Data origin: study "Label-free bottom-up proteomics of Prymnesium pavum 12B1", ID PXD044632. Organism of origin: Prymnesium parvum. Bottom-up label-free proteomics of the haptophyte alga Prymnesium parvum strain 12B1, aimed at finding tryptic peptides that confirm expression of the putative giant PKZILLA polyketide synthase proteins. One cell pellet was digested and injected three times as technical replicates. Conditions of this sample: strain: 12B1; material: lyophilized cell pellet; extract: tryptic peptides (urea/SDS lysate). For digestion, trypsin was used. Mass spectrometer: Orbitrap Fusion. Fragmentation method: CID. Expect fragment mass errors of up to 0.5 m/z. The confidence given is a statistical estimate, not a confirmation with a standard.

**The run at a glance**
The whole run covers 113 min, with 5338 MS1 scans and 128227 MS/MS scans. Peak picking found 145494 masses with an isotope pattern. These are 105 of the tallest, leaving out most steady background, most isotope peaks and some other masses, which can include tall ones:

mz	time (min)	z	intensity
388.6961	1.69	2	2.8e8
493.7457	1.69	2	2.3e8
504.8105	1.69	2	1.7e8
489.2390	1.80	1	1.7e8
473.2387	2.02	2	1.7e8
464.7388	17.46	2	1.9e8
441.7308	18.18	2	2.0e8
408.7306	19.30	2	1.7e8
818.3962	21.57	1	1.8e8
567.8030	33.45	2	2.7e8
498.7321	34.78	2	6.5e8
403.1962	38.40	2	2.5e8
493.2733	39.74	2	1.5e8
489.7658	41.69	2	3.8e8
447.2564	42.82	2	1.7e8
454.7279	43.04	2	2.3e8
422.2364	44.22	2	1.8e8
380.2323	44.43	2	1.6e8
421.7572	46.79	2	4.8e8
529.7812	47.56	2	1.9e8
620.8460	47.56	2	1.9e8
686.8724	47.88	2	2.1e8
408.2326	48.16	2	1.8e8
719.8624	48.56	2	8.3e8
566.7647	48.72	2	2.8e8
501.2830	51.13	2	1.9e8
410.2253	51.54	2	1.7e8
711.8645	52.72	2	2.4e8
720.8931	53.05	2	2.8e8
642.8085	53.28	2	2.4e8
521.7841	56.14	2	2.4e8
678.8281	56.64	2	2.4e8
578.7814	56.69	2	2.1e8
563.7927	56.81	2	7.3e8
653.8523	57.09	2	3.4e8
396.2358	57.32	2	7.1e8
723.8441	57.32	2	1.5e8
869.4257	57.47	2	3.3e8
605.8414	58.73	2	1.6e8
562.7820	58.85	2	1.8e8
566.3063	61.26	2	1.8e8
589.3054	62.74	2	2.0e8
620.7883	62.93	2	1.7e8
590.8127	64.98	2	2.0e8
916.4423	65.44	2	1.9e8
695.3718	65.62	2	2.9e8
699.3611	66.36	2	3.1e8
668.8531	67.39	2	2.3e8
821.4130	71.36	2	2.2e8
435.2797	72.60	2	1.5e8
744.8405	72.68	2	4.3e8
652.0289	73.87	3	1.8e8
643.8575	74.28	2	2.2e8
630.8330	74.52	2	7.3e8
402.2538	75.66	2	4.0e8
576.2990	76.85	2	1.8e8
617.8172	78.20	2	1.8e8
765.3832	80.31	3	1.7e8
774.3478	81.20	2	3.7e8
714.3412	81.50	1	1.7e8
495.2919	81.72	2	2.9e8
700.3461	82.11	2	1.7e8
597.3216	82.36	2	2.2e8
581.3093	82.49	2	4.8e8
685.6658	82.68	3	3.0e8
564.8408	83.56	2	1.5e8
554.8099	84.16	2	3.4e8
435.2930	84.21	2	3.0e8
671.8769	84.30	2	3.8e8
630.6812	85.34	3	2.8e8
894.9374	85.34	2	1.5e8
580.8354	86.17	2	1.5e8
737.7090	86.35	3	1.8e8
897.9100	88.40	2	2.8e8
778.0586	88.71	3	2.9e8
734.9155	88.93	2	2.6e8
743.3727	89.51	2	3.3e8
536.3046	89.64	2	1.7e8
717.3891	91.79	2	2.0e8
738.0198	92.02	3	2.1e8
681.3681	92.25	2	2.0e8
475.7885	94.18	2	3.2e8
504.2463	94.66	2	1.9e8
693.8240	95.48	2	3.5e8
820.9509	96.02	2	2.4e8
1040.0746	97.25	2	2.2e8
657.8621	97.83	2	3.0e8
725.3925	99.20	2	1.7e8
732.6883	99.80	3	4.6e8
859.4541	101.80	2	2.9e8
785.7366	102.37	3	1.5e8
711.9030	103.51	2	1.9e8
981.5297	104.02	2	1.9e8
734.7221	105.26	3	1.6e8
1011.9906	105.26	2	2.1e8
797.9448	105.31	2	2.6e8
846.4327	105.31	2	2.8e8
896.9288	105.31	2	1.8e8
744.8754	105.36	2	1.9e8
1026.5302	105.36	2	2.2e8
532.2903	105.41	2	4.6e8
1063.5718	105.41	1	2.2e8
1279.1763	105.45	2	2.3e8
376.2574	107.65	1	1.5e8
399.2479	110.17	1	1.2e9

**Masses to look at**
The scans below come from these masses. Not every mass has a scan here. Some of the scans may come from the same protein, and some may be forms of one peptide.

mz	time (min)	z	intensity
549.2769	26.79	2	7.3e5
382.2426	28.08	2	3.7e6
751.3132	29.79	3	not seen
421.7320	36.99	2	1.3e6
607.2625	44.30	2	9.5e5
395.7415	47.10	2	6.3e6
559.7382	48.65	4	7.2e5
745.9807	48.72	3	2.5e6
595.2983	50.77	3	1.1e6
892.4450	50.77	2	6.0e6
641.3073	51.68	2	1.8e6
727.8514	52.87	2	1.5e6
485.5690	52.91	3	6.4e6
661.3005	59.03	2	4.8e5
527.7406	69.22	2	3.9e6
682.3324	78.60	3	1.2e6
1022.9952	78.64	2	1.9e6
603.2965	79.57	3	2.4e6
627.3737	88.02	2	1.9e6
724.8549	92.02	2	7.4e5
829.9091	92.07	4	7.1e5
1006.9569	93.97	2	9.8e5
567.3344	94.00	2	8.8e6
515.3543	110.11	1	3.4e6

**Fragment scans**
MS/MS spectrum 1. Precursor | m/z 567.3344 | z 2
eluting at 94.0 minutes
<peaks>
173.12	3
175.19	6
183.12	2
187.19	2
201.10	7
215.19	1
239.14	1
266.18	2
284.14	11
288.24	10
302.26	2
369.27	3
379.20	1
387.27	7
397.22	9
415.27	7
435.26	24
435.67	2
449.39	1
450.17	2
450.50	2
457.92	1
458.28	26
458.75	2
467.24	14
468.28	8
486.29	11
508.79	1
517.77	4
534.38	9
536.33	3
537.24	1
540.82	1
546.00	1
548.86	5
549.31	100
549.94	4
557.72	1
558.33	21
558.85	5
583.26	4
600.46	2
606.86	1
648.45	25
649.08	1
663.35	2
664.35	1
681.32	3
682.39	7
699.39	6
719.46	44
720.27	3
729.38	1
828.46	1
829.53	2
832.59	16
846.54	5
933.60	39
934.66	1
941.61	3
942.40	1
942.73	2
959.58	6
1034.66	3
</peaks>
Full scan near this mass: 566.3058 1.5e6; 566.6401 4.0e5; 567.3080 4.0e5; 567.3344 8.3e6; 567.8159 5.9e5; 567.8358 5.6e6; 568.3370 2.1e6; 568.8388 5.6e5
Fragment annotation: y1 +R = 175.19; y2 +L = 288.24; y3 +F = 435.26; y4 +V = 534.38; y5 +N = 648.45; y6 +A = 719.46; y7 +L = 832.59; y8 +T = 933.60; y8++ = 467.24; y9 +T = 1034.66; y9++ = 517.77; b2 +VT = 201.10; b3 +T = 302.26; b4 +L = 415.27; b5 +A = 486.29; b7 +NV = 699.39; b8 +F = 846.54; b9 +L = 959.58; b3-H2O = 284.14; b4-H2O = 397.22; b6-NH3 = 583.26; b7-NH3 = 682.39; b8-NH3 = 829.53; b9-H2O = 941.61; a2 = 173.12; a4 = 387.27; a5 or y8-H2O++ = 458.28; prec-H2O++ = 558.33; y6 isotope = 720.27; y8 isotope = 934.66
First choice: VTTLANVFLR [99%]

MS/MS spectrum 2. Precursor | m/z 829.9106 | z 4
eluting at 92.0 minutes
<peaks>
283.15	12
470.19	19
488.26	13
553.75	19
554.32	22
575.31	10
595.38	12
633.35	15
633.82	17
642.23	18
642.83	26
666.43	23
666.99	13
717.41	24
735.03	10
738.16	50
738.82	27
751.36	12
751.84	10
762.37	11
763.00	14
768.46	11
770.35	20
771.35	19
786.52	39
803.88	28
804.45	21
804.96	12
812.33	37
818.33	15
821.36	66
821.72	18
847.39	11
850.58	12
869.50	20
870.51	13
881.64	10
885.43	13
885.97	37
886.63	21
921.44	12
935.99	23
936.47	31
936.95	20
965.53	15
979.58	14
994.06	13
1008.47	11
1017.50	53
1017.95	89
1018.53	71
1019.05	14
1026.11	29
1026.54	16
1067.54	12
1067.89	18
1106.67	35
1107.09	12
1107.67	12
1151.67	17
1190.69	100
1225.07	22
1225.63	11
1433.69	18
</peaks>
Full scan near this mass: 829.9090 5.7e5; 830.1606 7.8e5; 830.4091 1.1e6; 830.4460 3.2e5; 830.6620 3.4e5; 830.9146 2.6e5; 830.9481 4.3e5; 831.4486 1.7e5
Fragment annotation: y6 = 717.41; y9 +PEY = 1106.67; y9++ = 553.75; y12++ +PGA = 666.43; y15++ +YFK = 885.43; y16++ +T = 935.99; y17++ +Y = 1017.95; y22++ = 1225.07; b8 = 770.35; b9 +V = 869.50; b22+++ = 738.16; b6-NH3 = 595.38; b11-H2O = 965.53; b9 isotope = 870.51
First choice: KPESGLSAVGGNSVYTYFKPGAPEYAELEQK [90%]

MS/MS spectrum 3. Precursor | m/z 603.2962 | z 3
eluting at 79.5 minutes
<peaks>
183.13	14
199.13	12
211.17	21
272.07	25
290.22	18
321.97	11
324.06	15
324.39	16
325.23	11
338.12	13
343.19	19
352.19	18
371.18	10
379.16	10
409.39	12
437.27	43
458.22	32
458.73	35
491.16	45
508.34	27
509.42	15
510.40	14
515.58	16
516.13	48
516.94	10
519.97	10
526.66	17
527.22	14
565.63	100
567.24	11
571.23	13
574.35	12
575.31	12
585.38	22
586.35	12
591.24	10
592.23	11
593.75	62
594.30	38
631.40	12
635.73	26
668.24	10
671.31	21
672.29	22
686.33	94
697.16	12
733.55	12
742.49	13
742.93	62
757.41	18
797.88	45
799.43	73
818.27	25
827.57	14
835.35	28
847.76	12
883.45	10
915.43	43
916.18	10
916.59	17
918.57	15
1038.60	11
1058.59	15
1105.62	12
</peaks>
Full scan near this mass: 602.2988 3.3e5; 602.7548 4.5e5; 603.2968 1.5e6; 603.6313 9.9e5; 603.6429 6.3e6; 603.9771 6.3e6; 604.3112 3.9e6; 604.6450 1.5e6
Fragment annotation: y2 +YR = 338.12; y4 +HV = 574.35; y5++ +E = 352.19; y6 +D = 818.27; y7++ +Y = 491.16; y9++ +SD = 592.23; y10++ +S = 635.73; y11+++ +T = 458.22; y12++ +L = 742.93; y13++ +L = 799.43; y14++ +P = 847.76; y14+++ = 565.63; b2 +LP = 211.17; b3 +L = 324.39; b8 = 827.57; b10 +YD = 1105.62; a2 = 183.13; y3 or b4 = 437.27; y11++ or b12++ = 686.33
First choice: LPLLTSSDYDEHVYR [99%]

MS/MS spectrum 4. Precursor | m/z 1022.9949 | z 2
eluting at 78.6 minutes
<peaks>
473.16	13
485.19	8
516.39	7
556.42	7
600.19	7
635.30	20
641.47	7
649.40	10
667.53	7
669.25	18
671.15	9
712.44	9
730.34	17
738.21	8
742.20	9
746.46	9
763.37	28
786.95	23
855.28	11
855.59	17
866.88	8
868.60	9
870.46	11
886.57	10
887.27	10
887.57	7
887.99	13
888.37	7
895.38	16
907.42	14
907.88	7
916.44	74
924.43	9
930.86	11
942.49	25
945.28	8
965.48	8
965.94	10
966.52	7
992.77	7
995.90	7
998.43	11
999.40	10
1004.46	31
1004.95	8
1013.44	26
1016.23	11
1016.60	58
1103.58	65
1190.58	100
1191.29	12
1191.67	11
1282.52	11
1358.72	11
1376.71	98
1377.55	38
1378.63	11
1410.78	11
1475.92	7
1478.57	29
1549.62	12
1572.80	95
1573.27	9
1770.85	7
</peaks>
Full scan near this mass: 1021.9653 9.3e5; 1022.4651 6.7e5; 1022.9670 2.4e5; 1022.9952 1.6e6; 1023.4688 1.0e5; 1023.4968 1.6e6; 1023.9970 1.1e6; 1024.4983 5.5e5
Fragment annotation: y6 = 635.30; y7 +Q = 763.37; y10 +PGV = 1016.60; y11 +S = 1103.58; y12 +S = 1190.58; y13 +W = 1376.71; y14 +V = 1475.92; y15 +P = 1572.80; y15++ = 786.95; y16++ +C[+57.0215] = 866.88; y17++ +G = 895.38; y18++ +A = 930.86; b5 = 473.16; b7 +PV = 669.25; b8 +W = 855.59; b9 +S = 942.49; b13 = 1282.52; b14 +Q = 1410.78; b17 +TQM = 1770.85; y5-H2O = 516.39; y7-NH3 = 746.46; y10-H2O = 998.43; y13-H2O = 1358.72; y17-H2O++ = 886.57; b9-H2O = 924.43; a7 = 641.47; y13 isotope = 1377.55
First choice: IAAGC[+57.0215]PVWSSPGVQTQMGAK [99%]

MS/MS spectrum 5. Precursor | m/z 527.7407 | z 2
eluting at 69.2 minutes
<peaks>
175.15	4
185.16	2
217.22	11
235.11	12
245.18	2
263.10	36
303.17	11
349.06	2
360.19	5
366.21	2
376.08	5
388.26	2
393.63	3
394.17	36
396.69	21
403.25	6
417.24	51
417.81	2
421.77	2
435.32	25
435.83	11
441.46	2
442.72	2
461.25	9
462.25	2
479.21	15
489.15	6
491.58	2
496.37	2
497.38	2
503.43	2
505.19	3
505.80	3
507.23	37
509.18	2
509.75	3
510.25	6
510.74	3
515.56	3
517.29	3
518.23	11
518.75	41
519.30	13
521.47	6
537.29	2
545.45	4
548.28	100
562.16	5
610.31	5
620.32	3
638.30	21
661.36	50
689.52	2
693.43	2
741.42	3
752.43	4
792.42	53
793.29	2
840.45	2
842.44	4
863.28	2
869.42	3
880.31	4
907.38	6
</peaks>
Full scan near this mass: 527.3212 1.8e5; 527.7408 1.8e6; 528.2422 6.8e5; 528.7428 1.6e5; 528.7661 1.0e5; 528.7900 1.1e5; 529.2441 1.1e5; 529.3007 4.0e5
Fragment annotation: y1 +R = 175.15; y2 +Q = 303.17; y3 +N = 417.24; y4 +M = 548.28; y5 +L = 661.36; y6 +M = 792.42; y6++ = 396.69; y7 +D = 907.38; b2 +FD = 263.10; b3 +M = 394.17; b4 +L = 507.23; b5 +M = 638.30; b6 +N = 752.43; b7 +Q = 880.31; b2-H2O = 245.18; b3-H2O = 376.08; b4-H2O = 489.15; b5-H2O = 620.32; b7-NH3 = 863.28; a2 = 235.11; a3 = 366.21; a4 = 479.21; a5 = 610.31; prec-H2O++ = 518.75; y6 isotope = 793.29
First choice: FDMLMNQR [99%]

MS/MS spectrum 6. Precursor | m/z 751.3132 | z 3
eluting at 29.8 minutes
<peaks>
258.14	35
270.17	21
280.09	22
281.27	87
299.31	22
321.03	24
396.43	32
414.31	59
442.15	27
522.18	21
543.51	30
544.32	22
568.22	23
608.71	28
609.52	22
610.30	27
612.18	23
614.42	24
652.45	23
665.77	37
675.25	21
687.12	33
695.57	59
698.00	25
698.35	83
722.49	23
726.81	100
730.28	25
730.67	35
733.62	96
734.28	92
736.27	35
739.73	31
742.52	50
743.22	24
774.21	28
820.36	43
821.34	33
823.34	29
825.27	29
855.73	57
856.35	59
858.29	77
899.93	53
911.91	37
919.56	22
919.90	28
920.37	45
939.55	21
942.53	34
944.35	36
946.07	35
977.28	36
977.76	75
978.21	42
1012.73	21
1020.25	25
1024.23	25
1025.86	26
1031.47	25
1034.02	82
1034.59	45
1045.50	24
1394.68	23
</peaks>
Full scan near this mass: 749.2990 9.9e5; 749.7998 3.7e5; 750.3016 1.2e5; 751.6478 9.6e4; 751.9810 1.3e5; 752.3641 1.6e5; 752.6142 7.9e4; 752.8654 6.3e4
Fragment annotation: y4 = 522.18; y6 +LS = 722.49; y11 = 1394.68; y11++ = 698.00; y14++ +AED = 855.73; y15++ +E = 919.90; y16++ +D = 977.76; y17++ +L = 1034.02; b3 +GKL = 299.31; b4 +D = 414.31; b6 +EA = 614.42; b7 +E = 743.22; b8 +D = 858.29; b11-NH3++ or b11-H2O++ = 608.71
First choice: GKLDEAEDNM[+15.9949]NC[+57.0215]HLSNC[+57.0215]TK [99%]

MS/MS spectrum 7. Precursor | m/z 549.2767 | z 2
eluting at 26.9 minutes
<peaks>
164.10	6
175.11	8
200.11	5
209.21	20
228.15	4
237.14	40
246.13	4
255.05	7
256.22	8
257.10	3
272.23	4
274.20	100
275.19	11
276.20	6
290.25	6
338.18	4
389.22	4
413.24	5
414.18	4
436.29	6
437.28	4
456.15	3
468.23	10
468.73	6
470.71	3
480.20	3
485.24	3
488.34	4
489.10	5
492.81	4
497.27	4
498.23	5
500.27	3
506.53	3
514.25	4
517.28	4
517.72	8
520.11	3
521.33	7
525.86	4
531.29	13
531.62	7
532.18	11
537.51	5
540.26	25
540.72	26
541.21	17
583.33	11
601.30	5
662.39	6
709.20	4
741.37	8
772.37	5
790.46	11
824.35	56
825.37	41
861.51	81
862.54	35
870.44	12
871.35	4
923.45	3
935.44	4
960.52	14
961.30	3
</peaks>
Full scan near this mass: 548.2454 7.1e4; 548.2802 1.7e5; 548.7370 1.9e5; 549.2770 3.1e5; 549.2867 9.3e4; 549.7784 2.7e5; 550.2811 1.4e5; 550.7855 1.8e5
Fragment annotation: y1 +R = 175.11; y2 +V = 274.20; y3 +D = 389.22; y5 +LC[+57.0215] = 662.39; y6 +Q = 790.46; y7 +A = 861.51; y8 +V = 960.52; b2 +HV = 237.14; b4 +AQ = 436.29; b7 +LC[+57.0215]D = 824.35; b8 +V = 923.45; y2-H2O = 256.22; y6-H2O = 772.37; b3-H2O = 290.25; a2 = 209.21; a5 = 521.33; b5-H2O or y4-H2O = 531.29; prec-H2O++ = 540.26; y7 isotope = 862.54
First choice: HVAQLC[+57.0215]DVR [99%]

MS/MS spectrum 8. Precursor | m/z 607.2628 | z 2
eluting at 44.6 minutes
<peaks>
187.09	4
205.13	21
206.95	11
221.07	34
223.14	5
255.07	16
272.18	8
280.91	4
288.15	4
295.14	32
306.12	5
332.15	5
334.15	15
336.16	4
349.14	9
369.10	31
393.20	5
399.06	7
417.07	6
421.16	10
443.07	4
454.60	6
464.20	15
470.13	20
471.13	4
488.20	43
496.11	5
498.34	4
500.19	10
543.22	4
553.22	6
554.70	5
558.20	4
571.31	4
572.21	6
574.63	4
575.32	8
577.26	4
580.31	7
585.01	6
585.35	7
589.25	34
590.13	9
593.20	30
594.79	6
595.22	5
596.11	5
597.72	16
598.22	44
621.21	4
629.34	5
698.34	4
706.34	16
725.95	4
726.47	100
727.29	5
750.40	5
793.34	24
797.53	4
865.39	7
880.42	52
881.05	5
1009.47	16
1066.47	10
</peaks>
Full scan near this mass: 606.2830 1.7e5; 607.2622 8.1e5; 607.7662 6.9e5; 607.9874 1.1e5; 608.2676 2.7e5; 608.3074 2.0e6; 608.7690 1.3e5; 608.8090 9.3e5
Fragment annotation: y3 +SDK = 349.14; y4 +D = 464.20; y5 +E = 593.20; y6 +L = 706.34; y7 +S = 793.34; y8 +S = 880.42; y9 +E = 1009.47; y10 +G = 1066.47; b2 +FG = 205.13; b3 +E = 334.15; b4 +S = 421.16; b6 +SL = 621.21; b7 +E = 750.40; b8 +D = 865.39; y3-NH3 = 332.15; y5-H2O = 575.32; b2-H2O = 187.09; a3 = 306.12; a4 = 393.20; prec-H2O++ = 598.22
First choice: FGESSLEDSDK [99%]

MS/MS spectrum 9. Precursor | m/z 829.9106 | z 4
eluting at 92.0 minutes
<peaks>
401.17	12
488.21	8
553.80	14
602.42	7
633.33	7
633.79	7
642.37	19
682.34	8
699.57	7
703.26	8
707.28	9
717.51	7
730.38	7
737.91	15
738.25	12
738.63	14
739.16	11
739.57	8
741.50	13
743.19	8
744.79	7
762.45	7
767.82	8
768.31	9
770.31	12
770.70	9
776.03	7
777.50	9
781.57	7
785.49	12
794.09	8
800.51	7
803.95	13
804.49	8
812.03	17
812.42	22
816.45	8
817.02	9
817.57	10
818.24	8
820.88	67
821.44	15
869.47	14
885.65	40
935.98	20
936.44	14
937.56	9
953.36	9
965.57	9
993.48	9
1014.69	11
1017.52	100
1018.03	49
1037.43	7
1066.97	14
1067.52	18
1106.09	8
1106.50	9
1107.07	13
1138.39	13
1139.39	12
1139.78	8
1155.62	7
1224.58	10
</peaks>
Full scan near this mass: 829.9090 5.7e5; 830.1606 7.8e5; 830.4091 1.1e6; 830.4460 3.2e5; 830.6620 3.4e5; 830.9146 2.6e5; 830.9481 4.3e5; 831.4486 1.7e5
Same precursor as scan 2 and at about the same time. Shared peaks include that scan's b22+++, y6, y9, y9++, y15++, y16++, y17++ and y22++.
Fragment annotation: y6 = 717.51; y9 +PEY = 1106.50; y9++ = 553.80; y13++ = 730.38; y14++ +F = 803.95; y15++ +Y = 885.65; y16++ +T = 935.98; y17++ +Y = 1017.52; y18++ +V = 1067.52; y22++ = 1224.58; y22+++ = 817.02; b8 = 770.31; b9 +V = 869.47; b14++ = 642.37; b19++ = 993.48; b22++ +PGA = 1106.09; b22+++ = 737.91; b7-NH3 = 682.34; b11-H2O = 965.57
First choice: KPESGLSAVGGNSVYTYFKPGAPEYAELEQK [90%]

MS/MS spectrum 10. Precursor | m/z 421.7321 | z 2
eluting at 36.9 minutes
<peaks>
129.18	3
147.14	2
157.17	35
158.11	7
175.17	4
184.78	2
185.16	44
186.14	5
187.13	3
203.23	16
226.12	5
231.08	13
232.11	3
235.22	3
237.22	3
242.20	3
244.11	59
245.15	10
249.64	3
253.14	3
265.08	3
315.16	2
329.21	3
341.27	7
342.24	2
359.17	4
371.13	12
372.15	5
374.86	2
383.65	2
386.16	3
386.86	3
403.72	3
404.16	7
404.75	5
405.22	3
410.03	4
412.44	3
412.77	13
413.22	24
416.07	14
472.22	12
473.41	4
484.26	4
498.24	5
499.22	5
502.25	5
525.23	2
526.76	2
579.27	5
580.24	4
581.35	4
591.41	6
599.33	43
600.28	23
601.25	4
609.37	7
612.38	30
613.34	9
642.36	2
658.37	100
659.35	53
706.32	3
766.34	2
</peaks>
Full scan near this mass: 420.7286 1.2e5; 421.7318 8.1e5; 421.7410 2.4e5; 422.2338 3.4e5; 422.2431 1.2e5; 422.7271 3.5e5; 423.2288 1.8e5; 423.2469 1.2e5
Fragment annotation: y1 +K = 147.14; y2 +P = 244.11; y3 +D = 359.17; y4 +I = 472.22; y6 +GE = 658.37; b2 +AL = 185.16; b3 +G = 242.20; b4 +E = 371.13; b5 +I = 484.26; b6 +D = 599.33; y2-H2O = 226.12; a2 = 157.17; prec-H2O++ = 412.77; y4 isotope = 473.41; y6 isotope = 659.35
First choice: ALGEIDPK [99%]

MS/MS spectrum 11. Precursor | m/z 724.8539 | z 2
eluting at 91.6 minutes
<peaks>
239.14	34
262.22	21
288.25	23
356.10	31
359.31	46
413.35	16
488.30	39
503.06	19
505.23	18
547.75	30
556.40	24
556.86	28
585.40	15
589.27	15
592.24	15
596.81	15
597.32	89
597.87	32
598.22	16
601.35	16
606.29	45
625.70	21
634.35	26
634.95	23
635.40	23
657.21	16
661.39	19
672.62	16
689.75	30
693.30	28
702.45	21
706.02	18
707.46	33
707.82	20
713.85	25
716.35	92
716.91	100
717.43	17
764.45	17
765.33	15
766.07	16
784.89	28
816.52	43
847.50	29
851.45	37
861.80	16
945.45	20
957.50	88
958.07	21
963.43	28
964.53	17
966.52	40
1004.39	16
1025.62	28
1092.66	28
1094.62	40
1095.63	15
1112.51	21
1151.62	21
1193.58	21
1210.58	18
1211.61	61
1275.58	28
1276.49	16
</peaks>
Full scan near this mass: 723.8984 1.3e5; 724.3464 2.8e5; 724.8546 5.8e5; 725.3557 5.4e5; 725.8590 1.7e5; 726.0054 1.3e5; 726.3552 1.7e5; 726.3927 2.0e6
Fragment annotation: -
First choice: no reliable match

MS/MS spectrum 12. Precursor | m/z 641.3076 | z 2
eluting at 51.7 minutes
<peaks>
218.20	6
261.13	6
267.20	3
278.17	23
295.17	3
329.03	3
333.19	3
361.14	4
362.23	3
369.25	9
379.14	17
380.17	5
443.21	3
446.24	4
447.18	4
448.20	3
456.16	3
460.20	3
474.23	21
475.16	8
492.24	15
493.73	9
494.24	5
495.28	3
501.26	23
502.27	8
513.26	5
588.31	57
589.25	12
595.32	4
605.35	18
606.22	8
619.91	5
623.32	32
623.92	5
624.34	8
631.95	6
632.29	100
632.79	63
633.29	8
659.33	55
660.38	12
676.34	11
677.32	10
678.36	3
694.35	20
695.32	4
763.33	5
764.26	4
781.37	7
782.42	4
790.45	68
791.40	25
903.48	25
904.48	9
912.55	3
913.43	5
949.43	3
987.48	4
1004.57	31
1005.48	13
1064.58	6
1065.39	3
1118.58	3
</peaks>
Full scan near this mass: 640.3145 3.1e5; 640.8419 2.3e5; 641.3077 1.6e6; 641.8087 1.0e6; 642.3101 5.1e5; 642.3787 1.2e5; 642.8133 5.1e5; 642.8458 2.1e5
Fragment annotation: y2 +AK = 218.20; y3 +D = 333.19; y5 +PA = 501.26; y6 +S = 588.31; y7 +A = 659.33; y8 +M = 790.45; y9 +L = 903.48; y10 +T = 1004.57; b2 +YN = 278.17; b3 +T = 379.14; b4 +L = 492.24; b5 +M = 623.32; b6 +A = 694.35; b7 +S = 781.37; b9 +PA = 949.43; b10 +D = 1064.58; y10-NH3 = 987.48; y10-H2O++ = 493.73; b2-NH3 = 261.13; b3-H2O = 361.14; b4-H2O = 474.23; b5-H2O = 605.35; b6-H2O = 676.34; b7-H2O = 763.33; a5 = 595.32; prec-H2O++ = 632.29; b3 isotope = 380.17; y5 isotope = 502.27; y6 isotope = 589.25; y7 isotope = 660.38; b6 isotope = 695.32; b7 isotope = 782.42; y8 isotope = 791.40; y9 isotope = 904.48; y10 isotope = 1005.48; b10 isotope = 1065.39
First choice: YNTLMASPADAK [99%]

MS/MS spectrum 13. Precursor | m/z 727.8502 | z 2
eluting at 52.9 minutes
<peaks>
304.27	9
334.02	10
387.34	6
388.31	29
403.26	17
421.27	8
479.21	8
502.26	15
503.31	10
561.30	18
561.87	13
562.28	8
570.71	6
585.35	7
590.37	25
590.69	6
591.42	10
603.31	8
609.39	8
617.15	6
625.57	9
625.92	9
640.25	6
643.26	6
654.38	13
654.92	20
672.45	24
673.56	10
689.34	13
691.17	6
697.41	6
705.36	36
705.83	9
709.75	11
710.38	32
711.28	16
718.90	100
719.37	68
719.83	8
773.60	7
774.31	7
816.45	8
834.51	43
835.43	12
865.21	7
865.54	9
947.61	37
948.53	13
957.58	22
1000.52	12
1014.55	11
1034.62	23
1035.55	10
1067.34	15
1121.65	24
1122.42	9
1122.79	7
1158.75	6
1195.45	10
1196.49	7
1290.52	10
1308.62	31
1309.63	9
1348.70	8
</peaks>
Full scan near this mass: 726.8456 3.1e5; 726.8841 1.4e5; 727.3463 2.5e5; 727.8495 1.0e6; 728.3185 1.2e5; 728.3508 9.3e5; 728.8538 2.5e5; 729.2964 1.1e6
Relative to scan 8, the neutral mass is about 241.17 Da heavier. The peaks in common include that scan's b3, b4 and b8. Shifted by that mass: that scan's y3 to 590.37 (y5 here), y4 to 705.36 (y6 here), y5 to 834.51 (y7 here), y6 to 947.61 (y8 here), y7 to 1034.62 (y9 here).
Fragment annotation: y3 +KLK = 388.31; y5 +SD = 590.37; y6 +D = 705.36; y7 +E = 834.51; y8 +L = 947.61; y9 +S = 1034.62; y10 +S = 1121.65; y10++ = 561.30; y11++ +E = 625.92; y12++ +G = 654.38; b3 +FGE = 334.02; b4 +S = 421.27; b8 = 865.54; b10 +SD = 1067.34; b11 +K = 1195.45; b12 +L = 1308.62; y7-H2O = 816.45; b4-H2O = 403.26; b6-H2O = 603.31; b12-H2O or y12-NH3 = 1290.52; prec-H2O++ = 718.90; y7 isotope = 835.43; y8 isotope = 948.53; y9 isotope = 1035.55; b11 isotope = 1196.49; b12 isotope = 1309.63
First choice: FGESSLEDSDKLK [99%]

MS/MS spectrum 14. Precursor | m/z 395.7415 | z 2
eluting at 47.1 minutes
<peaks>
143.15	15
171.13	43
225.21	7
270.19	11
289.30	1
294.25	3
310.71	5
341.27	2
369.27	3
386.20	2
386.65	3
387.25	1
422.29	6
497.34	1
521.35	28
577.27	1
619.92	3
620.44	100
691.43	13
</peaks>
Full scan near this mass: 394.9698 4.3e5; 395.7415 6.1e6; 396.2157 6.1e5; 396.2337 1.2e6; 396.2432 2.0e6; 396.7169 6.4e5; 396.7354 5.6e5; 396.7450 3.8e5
Fragment annotation: y2 +FK = 294.25; y3 +Q = 422.29; y4 +V = 521.35; y5 +V = 620.44; y5++ = 310.71; y6 +A = 691.43; b2 +VA = 171.13; b3 +V = 270.19; b4 +V = 369.27; b5 +Q = 497.34; a2 = 143.15; prec-H2O++ = 386.65
First choice: VAVVQFK [95%]

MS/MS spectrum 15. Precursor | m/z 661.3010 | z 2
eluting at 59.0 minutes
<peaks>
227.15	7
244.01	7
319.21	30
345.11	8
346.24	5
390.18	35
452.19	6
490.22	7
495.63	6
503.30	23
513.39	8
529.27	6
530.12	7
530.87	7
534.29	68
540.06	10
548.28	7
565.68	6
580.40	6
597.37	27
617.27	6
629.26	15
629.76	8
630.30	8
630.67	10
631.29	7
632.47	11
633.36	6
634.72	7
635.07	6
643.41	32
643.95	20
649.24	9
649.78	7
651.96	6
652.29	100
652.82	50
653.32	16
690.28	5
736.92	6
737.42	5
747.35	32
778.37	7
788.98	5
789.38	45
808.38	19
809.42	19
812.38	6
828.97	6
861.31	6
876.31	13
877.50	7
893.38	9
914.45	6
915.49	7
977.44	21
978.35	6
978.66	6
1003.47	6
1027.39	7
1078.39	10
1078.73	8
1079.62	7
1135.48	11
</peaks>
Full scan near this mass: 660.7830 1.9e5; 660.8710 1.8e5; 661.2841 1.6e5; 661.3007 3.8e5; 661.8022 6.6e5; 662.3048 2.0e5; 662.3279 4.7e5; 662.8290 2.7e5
Fragment annotation: y3 +SGR = 319.21; y4 +A = 390.18; y5 +L = 503.30; y6 +E = 632.47; y7 +D = 747.35; y8 +E = 876.31; y9 +T = 977.44; y10 +T = 1078.39; y10++ = 540.06; y11 +G = 1135.48; b2 +WG = 244.01; b3 +T = 345.11; b6 +TED = 690.28; b9 +ELA = 1003.47; b8-H2O = 914.45; prec-H2O++ = 652.29; y6 isotope = 633.36; y8 isotope = 877.50; y9 isotope = 978.35
First choice: WGTTEDELASGR [99%]

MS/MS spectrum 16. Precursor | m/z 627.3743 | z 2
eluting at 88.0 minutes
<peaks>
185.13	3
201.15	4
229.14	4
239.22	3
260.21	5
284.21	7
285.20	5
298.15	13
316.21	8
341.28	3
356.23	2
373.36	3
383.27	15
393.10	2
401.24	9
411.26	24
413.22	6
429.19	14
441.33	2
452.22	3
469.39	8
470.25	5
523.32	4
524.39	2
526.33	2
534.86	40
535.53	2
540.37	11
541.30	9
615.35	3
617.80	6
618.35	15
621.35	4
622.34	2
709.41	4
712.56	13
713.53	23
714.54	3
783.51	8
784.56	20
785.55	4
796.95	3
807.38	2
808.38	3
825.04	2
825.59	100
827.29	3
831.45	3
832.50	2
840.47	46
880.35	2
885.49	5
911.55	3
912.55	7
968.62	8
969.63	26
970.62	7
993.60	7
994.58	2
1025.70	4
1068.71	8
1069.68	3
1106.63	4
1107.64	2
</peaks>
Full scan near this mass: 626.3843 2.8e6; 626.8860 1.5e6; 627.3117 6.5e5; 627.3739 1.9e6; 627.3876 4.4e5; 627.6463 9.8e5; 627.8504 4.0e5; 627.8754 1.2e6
Fragment annotation: y2 +IK = 260.21; y3 +I = 373.36; y6 +ANG = 615.35; y8 +PI = 825.59; y10 +SI = 1025.70; b2 +ID = 229.14; b3 +S = 316.21; b4 +I = 429.19; b3-H2O = 298.15; b4-H2O = 411.26; b6-H2O = 621.35; a2 = 201.15; a4 = 401.24; prec-H2O++ = 618.35; b6-H2O isotope = 622.34
First choice: IDSIPIANGIIK [99%]

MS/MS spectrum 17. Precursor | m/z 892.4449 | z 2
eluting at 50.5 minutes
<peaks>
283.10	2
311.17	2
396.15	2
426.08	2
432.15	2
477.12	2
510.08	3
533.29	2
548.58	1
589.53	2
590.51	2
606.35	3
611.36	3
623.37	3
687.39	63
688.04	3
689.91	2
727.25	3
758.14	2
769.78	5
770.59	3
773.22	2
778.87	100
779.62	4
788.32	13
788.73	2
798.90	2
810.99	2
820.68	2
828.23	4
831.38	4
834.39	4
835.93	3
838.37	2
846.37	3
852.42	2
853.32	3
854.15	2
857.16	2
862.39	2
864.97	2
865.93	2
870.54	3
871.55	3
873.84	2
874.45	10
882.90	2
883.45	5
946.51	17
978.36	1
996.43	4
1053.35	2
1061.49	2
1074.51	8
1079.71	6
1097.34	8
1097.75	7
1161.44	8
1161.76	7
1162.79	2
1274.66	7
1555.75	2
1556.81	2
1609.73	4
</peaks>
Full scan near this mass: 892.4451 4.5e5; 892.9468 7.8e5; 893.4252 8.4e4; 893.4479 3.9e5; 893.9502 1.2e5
Fragment annotation: y4 = 533.29; y6 +PG = 687.39; y7 +T = 788.32; y9 +GT = 946.51; y10 +Q = 1074.51; y11 +S = 1161.44; y12 +L = 1274.66; y15 +PGQ = 1556.81; y15++ = 778.87; y16++ +N = 835.93; b5 = 510.08; b6 +L = 623.37; b8 +SQ = 838.37; b10 +GT = 996.43; b11 +T = 1097.75; b16 = 1609.73; b6-NH3 = 606.35; b11-H2O = 1079.71; prec-H2O++ = 883.45
First choice: INPGQLSQGTTPGTQER [99%]

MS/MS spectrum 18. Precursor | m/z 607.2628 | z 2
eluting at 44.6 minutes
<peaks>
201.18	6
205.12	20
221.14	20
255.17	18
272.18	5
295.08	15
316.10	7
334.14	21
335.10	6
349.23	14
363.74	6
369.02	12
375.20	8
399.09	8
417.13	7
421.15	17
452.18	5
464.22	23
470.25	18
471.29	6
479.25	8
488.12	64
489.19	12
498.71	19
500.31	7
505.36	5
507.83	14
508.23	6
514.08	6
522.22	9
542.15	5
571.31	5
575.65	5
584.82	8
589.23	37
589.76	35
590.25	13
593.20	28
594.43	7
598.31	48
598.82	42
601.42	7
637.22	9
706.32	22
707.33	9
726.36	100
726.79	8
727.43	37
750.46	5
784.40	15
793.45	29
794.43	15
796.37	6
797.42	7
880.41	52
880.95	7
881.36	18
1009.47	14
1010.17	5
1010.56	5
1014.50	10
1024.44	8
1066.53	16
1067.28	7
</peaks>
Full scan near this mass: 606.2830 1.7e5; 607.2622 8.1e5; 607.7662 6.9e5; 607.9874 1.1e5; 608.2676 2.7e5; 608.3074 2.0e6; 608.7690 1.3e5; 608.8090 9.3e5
The same precursor as scan 8 and at about the same time. Shared peaks include scan 8's y3, y4, y5, y6, y7, y8, y9 and y10.
Fragment annotation: y3 +SDK = 349.23; y4 +D = 464.22; y5 +E = 593.20; y6 +L = 706.32; y7 +S = 793.45; y8 +S = 880.41; y9 +E = 1009.47; y9++ = 505.36; y10 +G = 1066.53; b2 +FG = 205.12; b3 +E = 334.14; b4 +S = 421.15; b5 +S = 508.23; b7 +LE = 750.46; b3-H2O = 316.10; prec-H2O++ = 598.31; y6 isotope = 707.33; y7 isotope = 794.43
First choice: FGESSLEDSDK [99%]

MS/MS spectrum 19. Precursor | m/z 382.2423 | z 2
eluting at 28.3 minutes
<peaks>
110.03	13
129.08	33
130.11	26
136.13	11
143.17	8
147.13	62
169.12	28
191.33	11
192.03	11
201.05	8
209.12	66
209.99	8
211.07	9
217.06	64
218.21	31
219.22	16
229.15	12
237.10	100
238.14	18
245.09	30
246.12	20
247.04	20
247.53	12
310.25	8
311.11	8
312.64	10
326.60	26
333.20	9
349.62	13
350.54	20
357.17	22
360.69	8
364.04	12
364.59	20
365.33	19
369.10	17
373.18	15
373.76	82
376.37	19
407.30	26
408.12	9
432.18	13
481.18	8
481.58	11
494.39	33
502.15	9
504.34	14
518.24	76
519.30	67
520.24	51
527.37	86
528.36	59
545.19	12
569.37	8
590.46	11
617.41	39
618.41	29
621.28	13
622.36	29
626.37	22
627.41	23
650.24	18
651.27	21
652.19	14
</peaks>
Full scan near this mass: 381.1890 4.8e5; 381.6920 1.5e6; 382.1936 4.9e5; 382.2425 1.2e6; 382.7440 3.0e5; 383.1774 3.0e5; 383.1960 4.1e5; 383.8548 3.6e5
Fragment annotation: y1 +K = 147.13; y3 +PI = 357.17; y5 +GI = 527.37; y6 +V = 626.37; b2 +HV = 237.10; b4 +GI = 407.30; b5 +P = 504.34; b6 +I = 617.41; y1-H2O = 129.08; a2 = 209.12; prec-H2O++ = 373.18; b4 isotope = 408.12
First choice: HVGIPIK [70%]

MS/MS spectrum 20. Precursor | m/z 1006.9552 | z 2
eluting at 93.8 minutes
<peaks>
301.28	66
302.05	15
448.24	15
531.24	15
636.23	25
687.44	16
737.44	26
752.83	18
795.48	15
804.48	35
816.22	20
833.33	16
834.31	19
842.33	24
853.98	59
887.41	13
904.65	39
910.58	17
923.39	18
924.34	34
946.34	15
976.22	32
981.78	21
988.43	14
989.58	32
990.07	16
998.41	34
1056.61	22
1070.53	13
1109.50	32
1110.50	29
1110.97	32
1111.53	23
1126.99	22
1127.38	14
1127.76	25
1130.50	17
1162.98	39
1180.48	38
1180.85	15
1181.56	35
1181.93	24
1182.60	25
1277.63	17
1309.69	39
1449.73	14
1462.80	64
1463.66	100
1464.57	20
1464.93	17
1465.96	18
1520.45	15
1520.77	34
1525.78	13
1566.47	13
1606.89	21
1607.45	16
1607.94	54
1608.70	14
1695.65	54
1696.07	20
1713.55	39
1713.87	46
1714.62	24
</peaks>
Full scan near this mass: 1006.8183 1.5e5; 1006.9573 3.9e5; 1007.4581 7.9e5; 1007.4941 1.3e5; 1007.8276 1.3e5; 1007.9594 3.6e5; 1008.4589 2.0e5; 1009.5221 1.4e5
Fragment annotation: y3 +PGK = 301.28; y4 +F = 448.24; y6 +ST = 636.23; y7 +T = 737.44; y8 +W = 923.39; y10 +GE = 1109.50; y11 +A = 1180.48; y15 = 1462.80; y17 +SG = 1606.89; b9 = 833.33; b10 +A = 904.65; y5-H2O = 531.24; b7-H2O = 687.44; prec-H2O++ = 998.41
First choice: FC[+57.0215]VSGPGGAAGEWTSTFPGK [99%]

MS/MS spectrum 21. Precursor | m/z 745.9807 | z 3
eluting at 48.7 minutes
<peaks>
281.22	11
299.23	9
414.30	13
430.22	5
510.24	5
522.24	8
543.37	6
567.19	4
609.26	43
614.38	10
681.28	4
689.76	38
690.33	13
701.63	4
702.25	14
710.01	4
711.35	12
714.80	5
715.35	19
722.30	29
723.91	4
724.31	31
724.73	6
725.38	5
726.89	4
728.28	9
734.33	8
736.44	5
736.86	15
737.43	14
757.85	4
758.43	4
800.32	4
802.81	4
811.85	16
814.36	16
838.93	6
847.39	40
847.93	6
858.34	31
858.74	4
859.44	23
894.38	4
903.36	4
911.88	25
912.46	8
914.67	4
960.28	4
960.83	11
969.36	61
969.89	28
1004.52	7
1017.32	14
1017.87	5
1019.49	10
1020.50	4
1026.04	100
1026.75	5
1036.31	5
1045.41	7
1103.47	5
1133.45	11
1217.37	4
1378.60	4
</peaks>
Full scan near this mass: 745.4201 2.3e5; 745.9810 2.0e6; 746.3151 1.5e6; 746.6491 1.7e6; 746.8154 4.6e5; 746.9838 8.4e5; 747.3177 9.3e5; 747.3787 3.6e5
Against scan 6, this peptide measures about 16.00 Da lighter. The peaks in common include scan 6's b3, b4, b6, b8, y4 and y6. Moved by the same mass, divided by the ion's charge: scan 6's y11 to 1378.60, y14++ to 847.39, y15++ to 911.88, y16++ to 969.36, y17++ to 1026.04.
Fragment annotation: y4 = 522.24; y5 +S = 609.26; y6 +L = 722.30; y7 +H = 859.44; y8 +C[+57.0215] = 1019.49; y8++ = 510.24; y9 +N = 1133.45; y9++ = 567.19; y11 +NM = 1378.60; y13++ +ED = 811.85; y14++ +A = 847.39; y15++ +E = 911.88; y16++ +D = 969.36; y17++ +L = 1026.04; b3 +GKL = 299.23; b4 +D = 414.30; b6 +EA = 614.38; b8 +ED = 858.34; b10 +NM = 1103.47; b11 +N = 1217.37; b13++ +C[+57.0215]H = 757.85; b14++ +L = 814.36; b18++ = 1045.41; y13-H2O++ = 802.81; b3-H2O = 281.22; a7 = 715.35; y11++ or b12++ = 689.76; y16-NH3++ or y16-H2O++ = 960.83; y8 isotope = 1020.50
First choice: GKLDEAEDNMNC[+57.0215]HLSNC[+57.0215]TK [99%]

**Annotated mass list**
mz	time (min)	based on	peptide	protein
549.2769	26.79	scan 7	HVAQLC[+57.0215]DVR	Uncharacterized protein (A0AB34K409)
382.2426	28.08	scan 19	HVGIPIK (uncertain)	Small nuclear ribonucleoprotein Sm D3 (A0AB34J2L5), if the peptide is right
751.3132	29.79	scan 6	GKLDEAEDNM[+15.9949]NC[+57.0215]HLSNC[+57.0215]TK	Small nuclear ribonucleoprotein Sm D3 (A0AB34J2L5)
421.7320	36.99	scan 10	ALGEIDPK	Uncharacterized protein (A0AB34K409)
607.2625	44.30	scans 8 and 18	FGESSLEDSDK	DUF6815 domain-containing protein (A0AB34IVD7)
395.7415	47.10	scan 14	VAVVQFK	DUF6815 domain-containing protein (A0AB34IVD7)
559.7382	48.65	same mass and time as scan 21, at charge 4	GKLDEAEDNMNC[+57.0215]HLSNC[+57.0215]TK	Small nuclear ribonucleoprotein Sm D3 (A0AB34J2L5)
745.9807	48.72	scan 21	GKLDEAEDNMNC[+57.0215]HLSNC[+57.0215]TK	Small nuclear ribonucleoprotein Sm D3 (A0AB34J2L5)
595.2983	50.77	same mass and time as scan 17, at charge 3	INPGQLSQGTTPGTQER	DUF6815 domain-containing protein (A0AB34IVD7)
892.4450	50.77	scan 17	INPGQLSQGTTPGTQER	DUF6815 domain-containing protein (A0AB34IVD7)
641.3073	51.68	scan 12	YNTLMASPADAK	DUF6815 domain-containing protein (A0AB34IVD7)
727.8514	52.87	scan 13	FGESSLEDSDKLK	DUF6815 domain-containing protein (A0AB34IVD7)
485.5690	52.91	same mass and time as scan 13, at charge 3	FGESSLEDSDKLK	DUF6815 domain-containing protein (A0AB34IVD7)
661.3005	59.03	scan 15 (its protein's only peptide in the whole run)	WGTTEDELASGR	Amine oxidase domain-containing protein (A0AB34K8K3) (rests on one peptide)
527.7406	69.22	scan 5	FDMLMNQR	DUF6815 domain-containing protein (A0AB34IVD7)
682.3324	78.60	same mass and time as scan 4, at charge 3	IAAGC[+57.0215]PVWSSPGVQTQMGAK	DUF6815 domain-containing protein (A0AB34IVD7)
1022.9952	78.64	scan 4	IAAGC[+57.0215]PVWSSPGVQTQMGAK	DUF6815 domain-containing protein (A0AB34IVD7)
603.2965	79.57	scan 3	LPLLTSSDYDEHVYR	Uncharacterized protein (A0AB34K409)
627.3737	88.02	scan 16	IDSIPIANGIIK	DUF6815 domain-containing protein (A0AB34IVD7)
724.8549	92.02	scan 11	unlabelled	-
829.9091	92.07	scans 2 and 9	KPESGLSAVGGNSVYTYFKPGAPEYAELEQK	DUF6815 domain-containing protein (A0AB34IVD7)
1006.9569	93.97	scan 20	FC[+57.0215]VSGPGGAAGEWTSTFPGK	DUF6815 domain-containing protein (A0AB34IVD7)
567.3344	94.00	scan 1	VTTLANVFLR	Small nuclear ribonucleoprotein Sm D3 (A0AB34J2L5)
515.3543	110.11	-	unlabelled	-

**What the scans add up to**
- Scans 1, 6 and 21: 2 peptides of Small nuclear ribonucleoprotein Sm D3 (AB1Y20_007072, A0AB34J2L5). These scans cover residues 32-50 and 57-66 of its 136 residues. Scan 19 may belong here too.
- Scans 2, 4, 5, 8, 9, 12, 13, 14, 16, 17, 18 and 20: 10 peptides of DUF6815 domain-containing protein (AB1Y20_007613, A0AB34IVD7). These scans cover residues 48-59, 62-68, 86-97, 129-173, 238-250, 270-289 and 331-361 of its 461 residues.
- Scans 3, 7 and 10: 3 peptides of Uncharacterized protein (AB1Y20_009243, A0AB34K409). These scans cover residues 203-217, 317-325 and 374-381 of its 457 residues.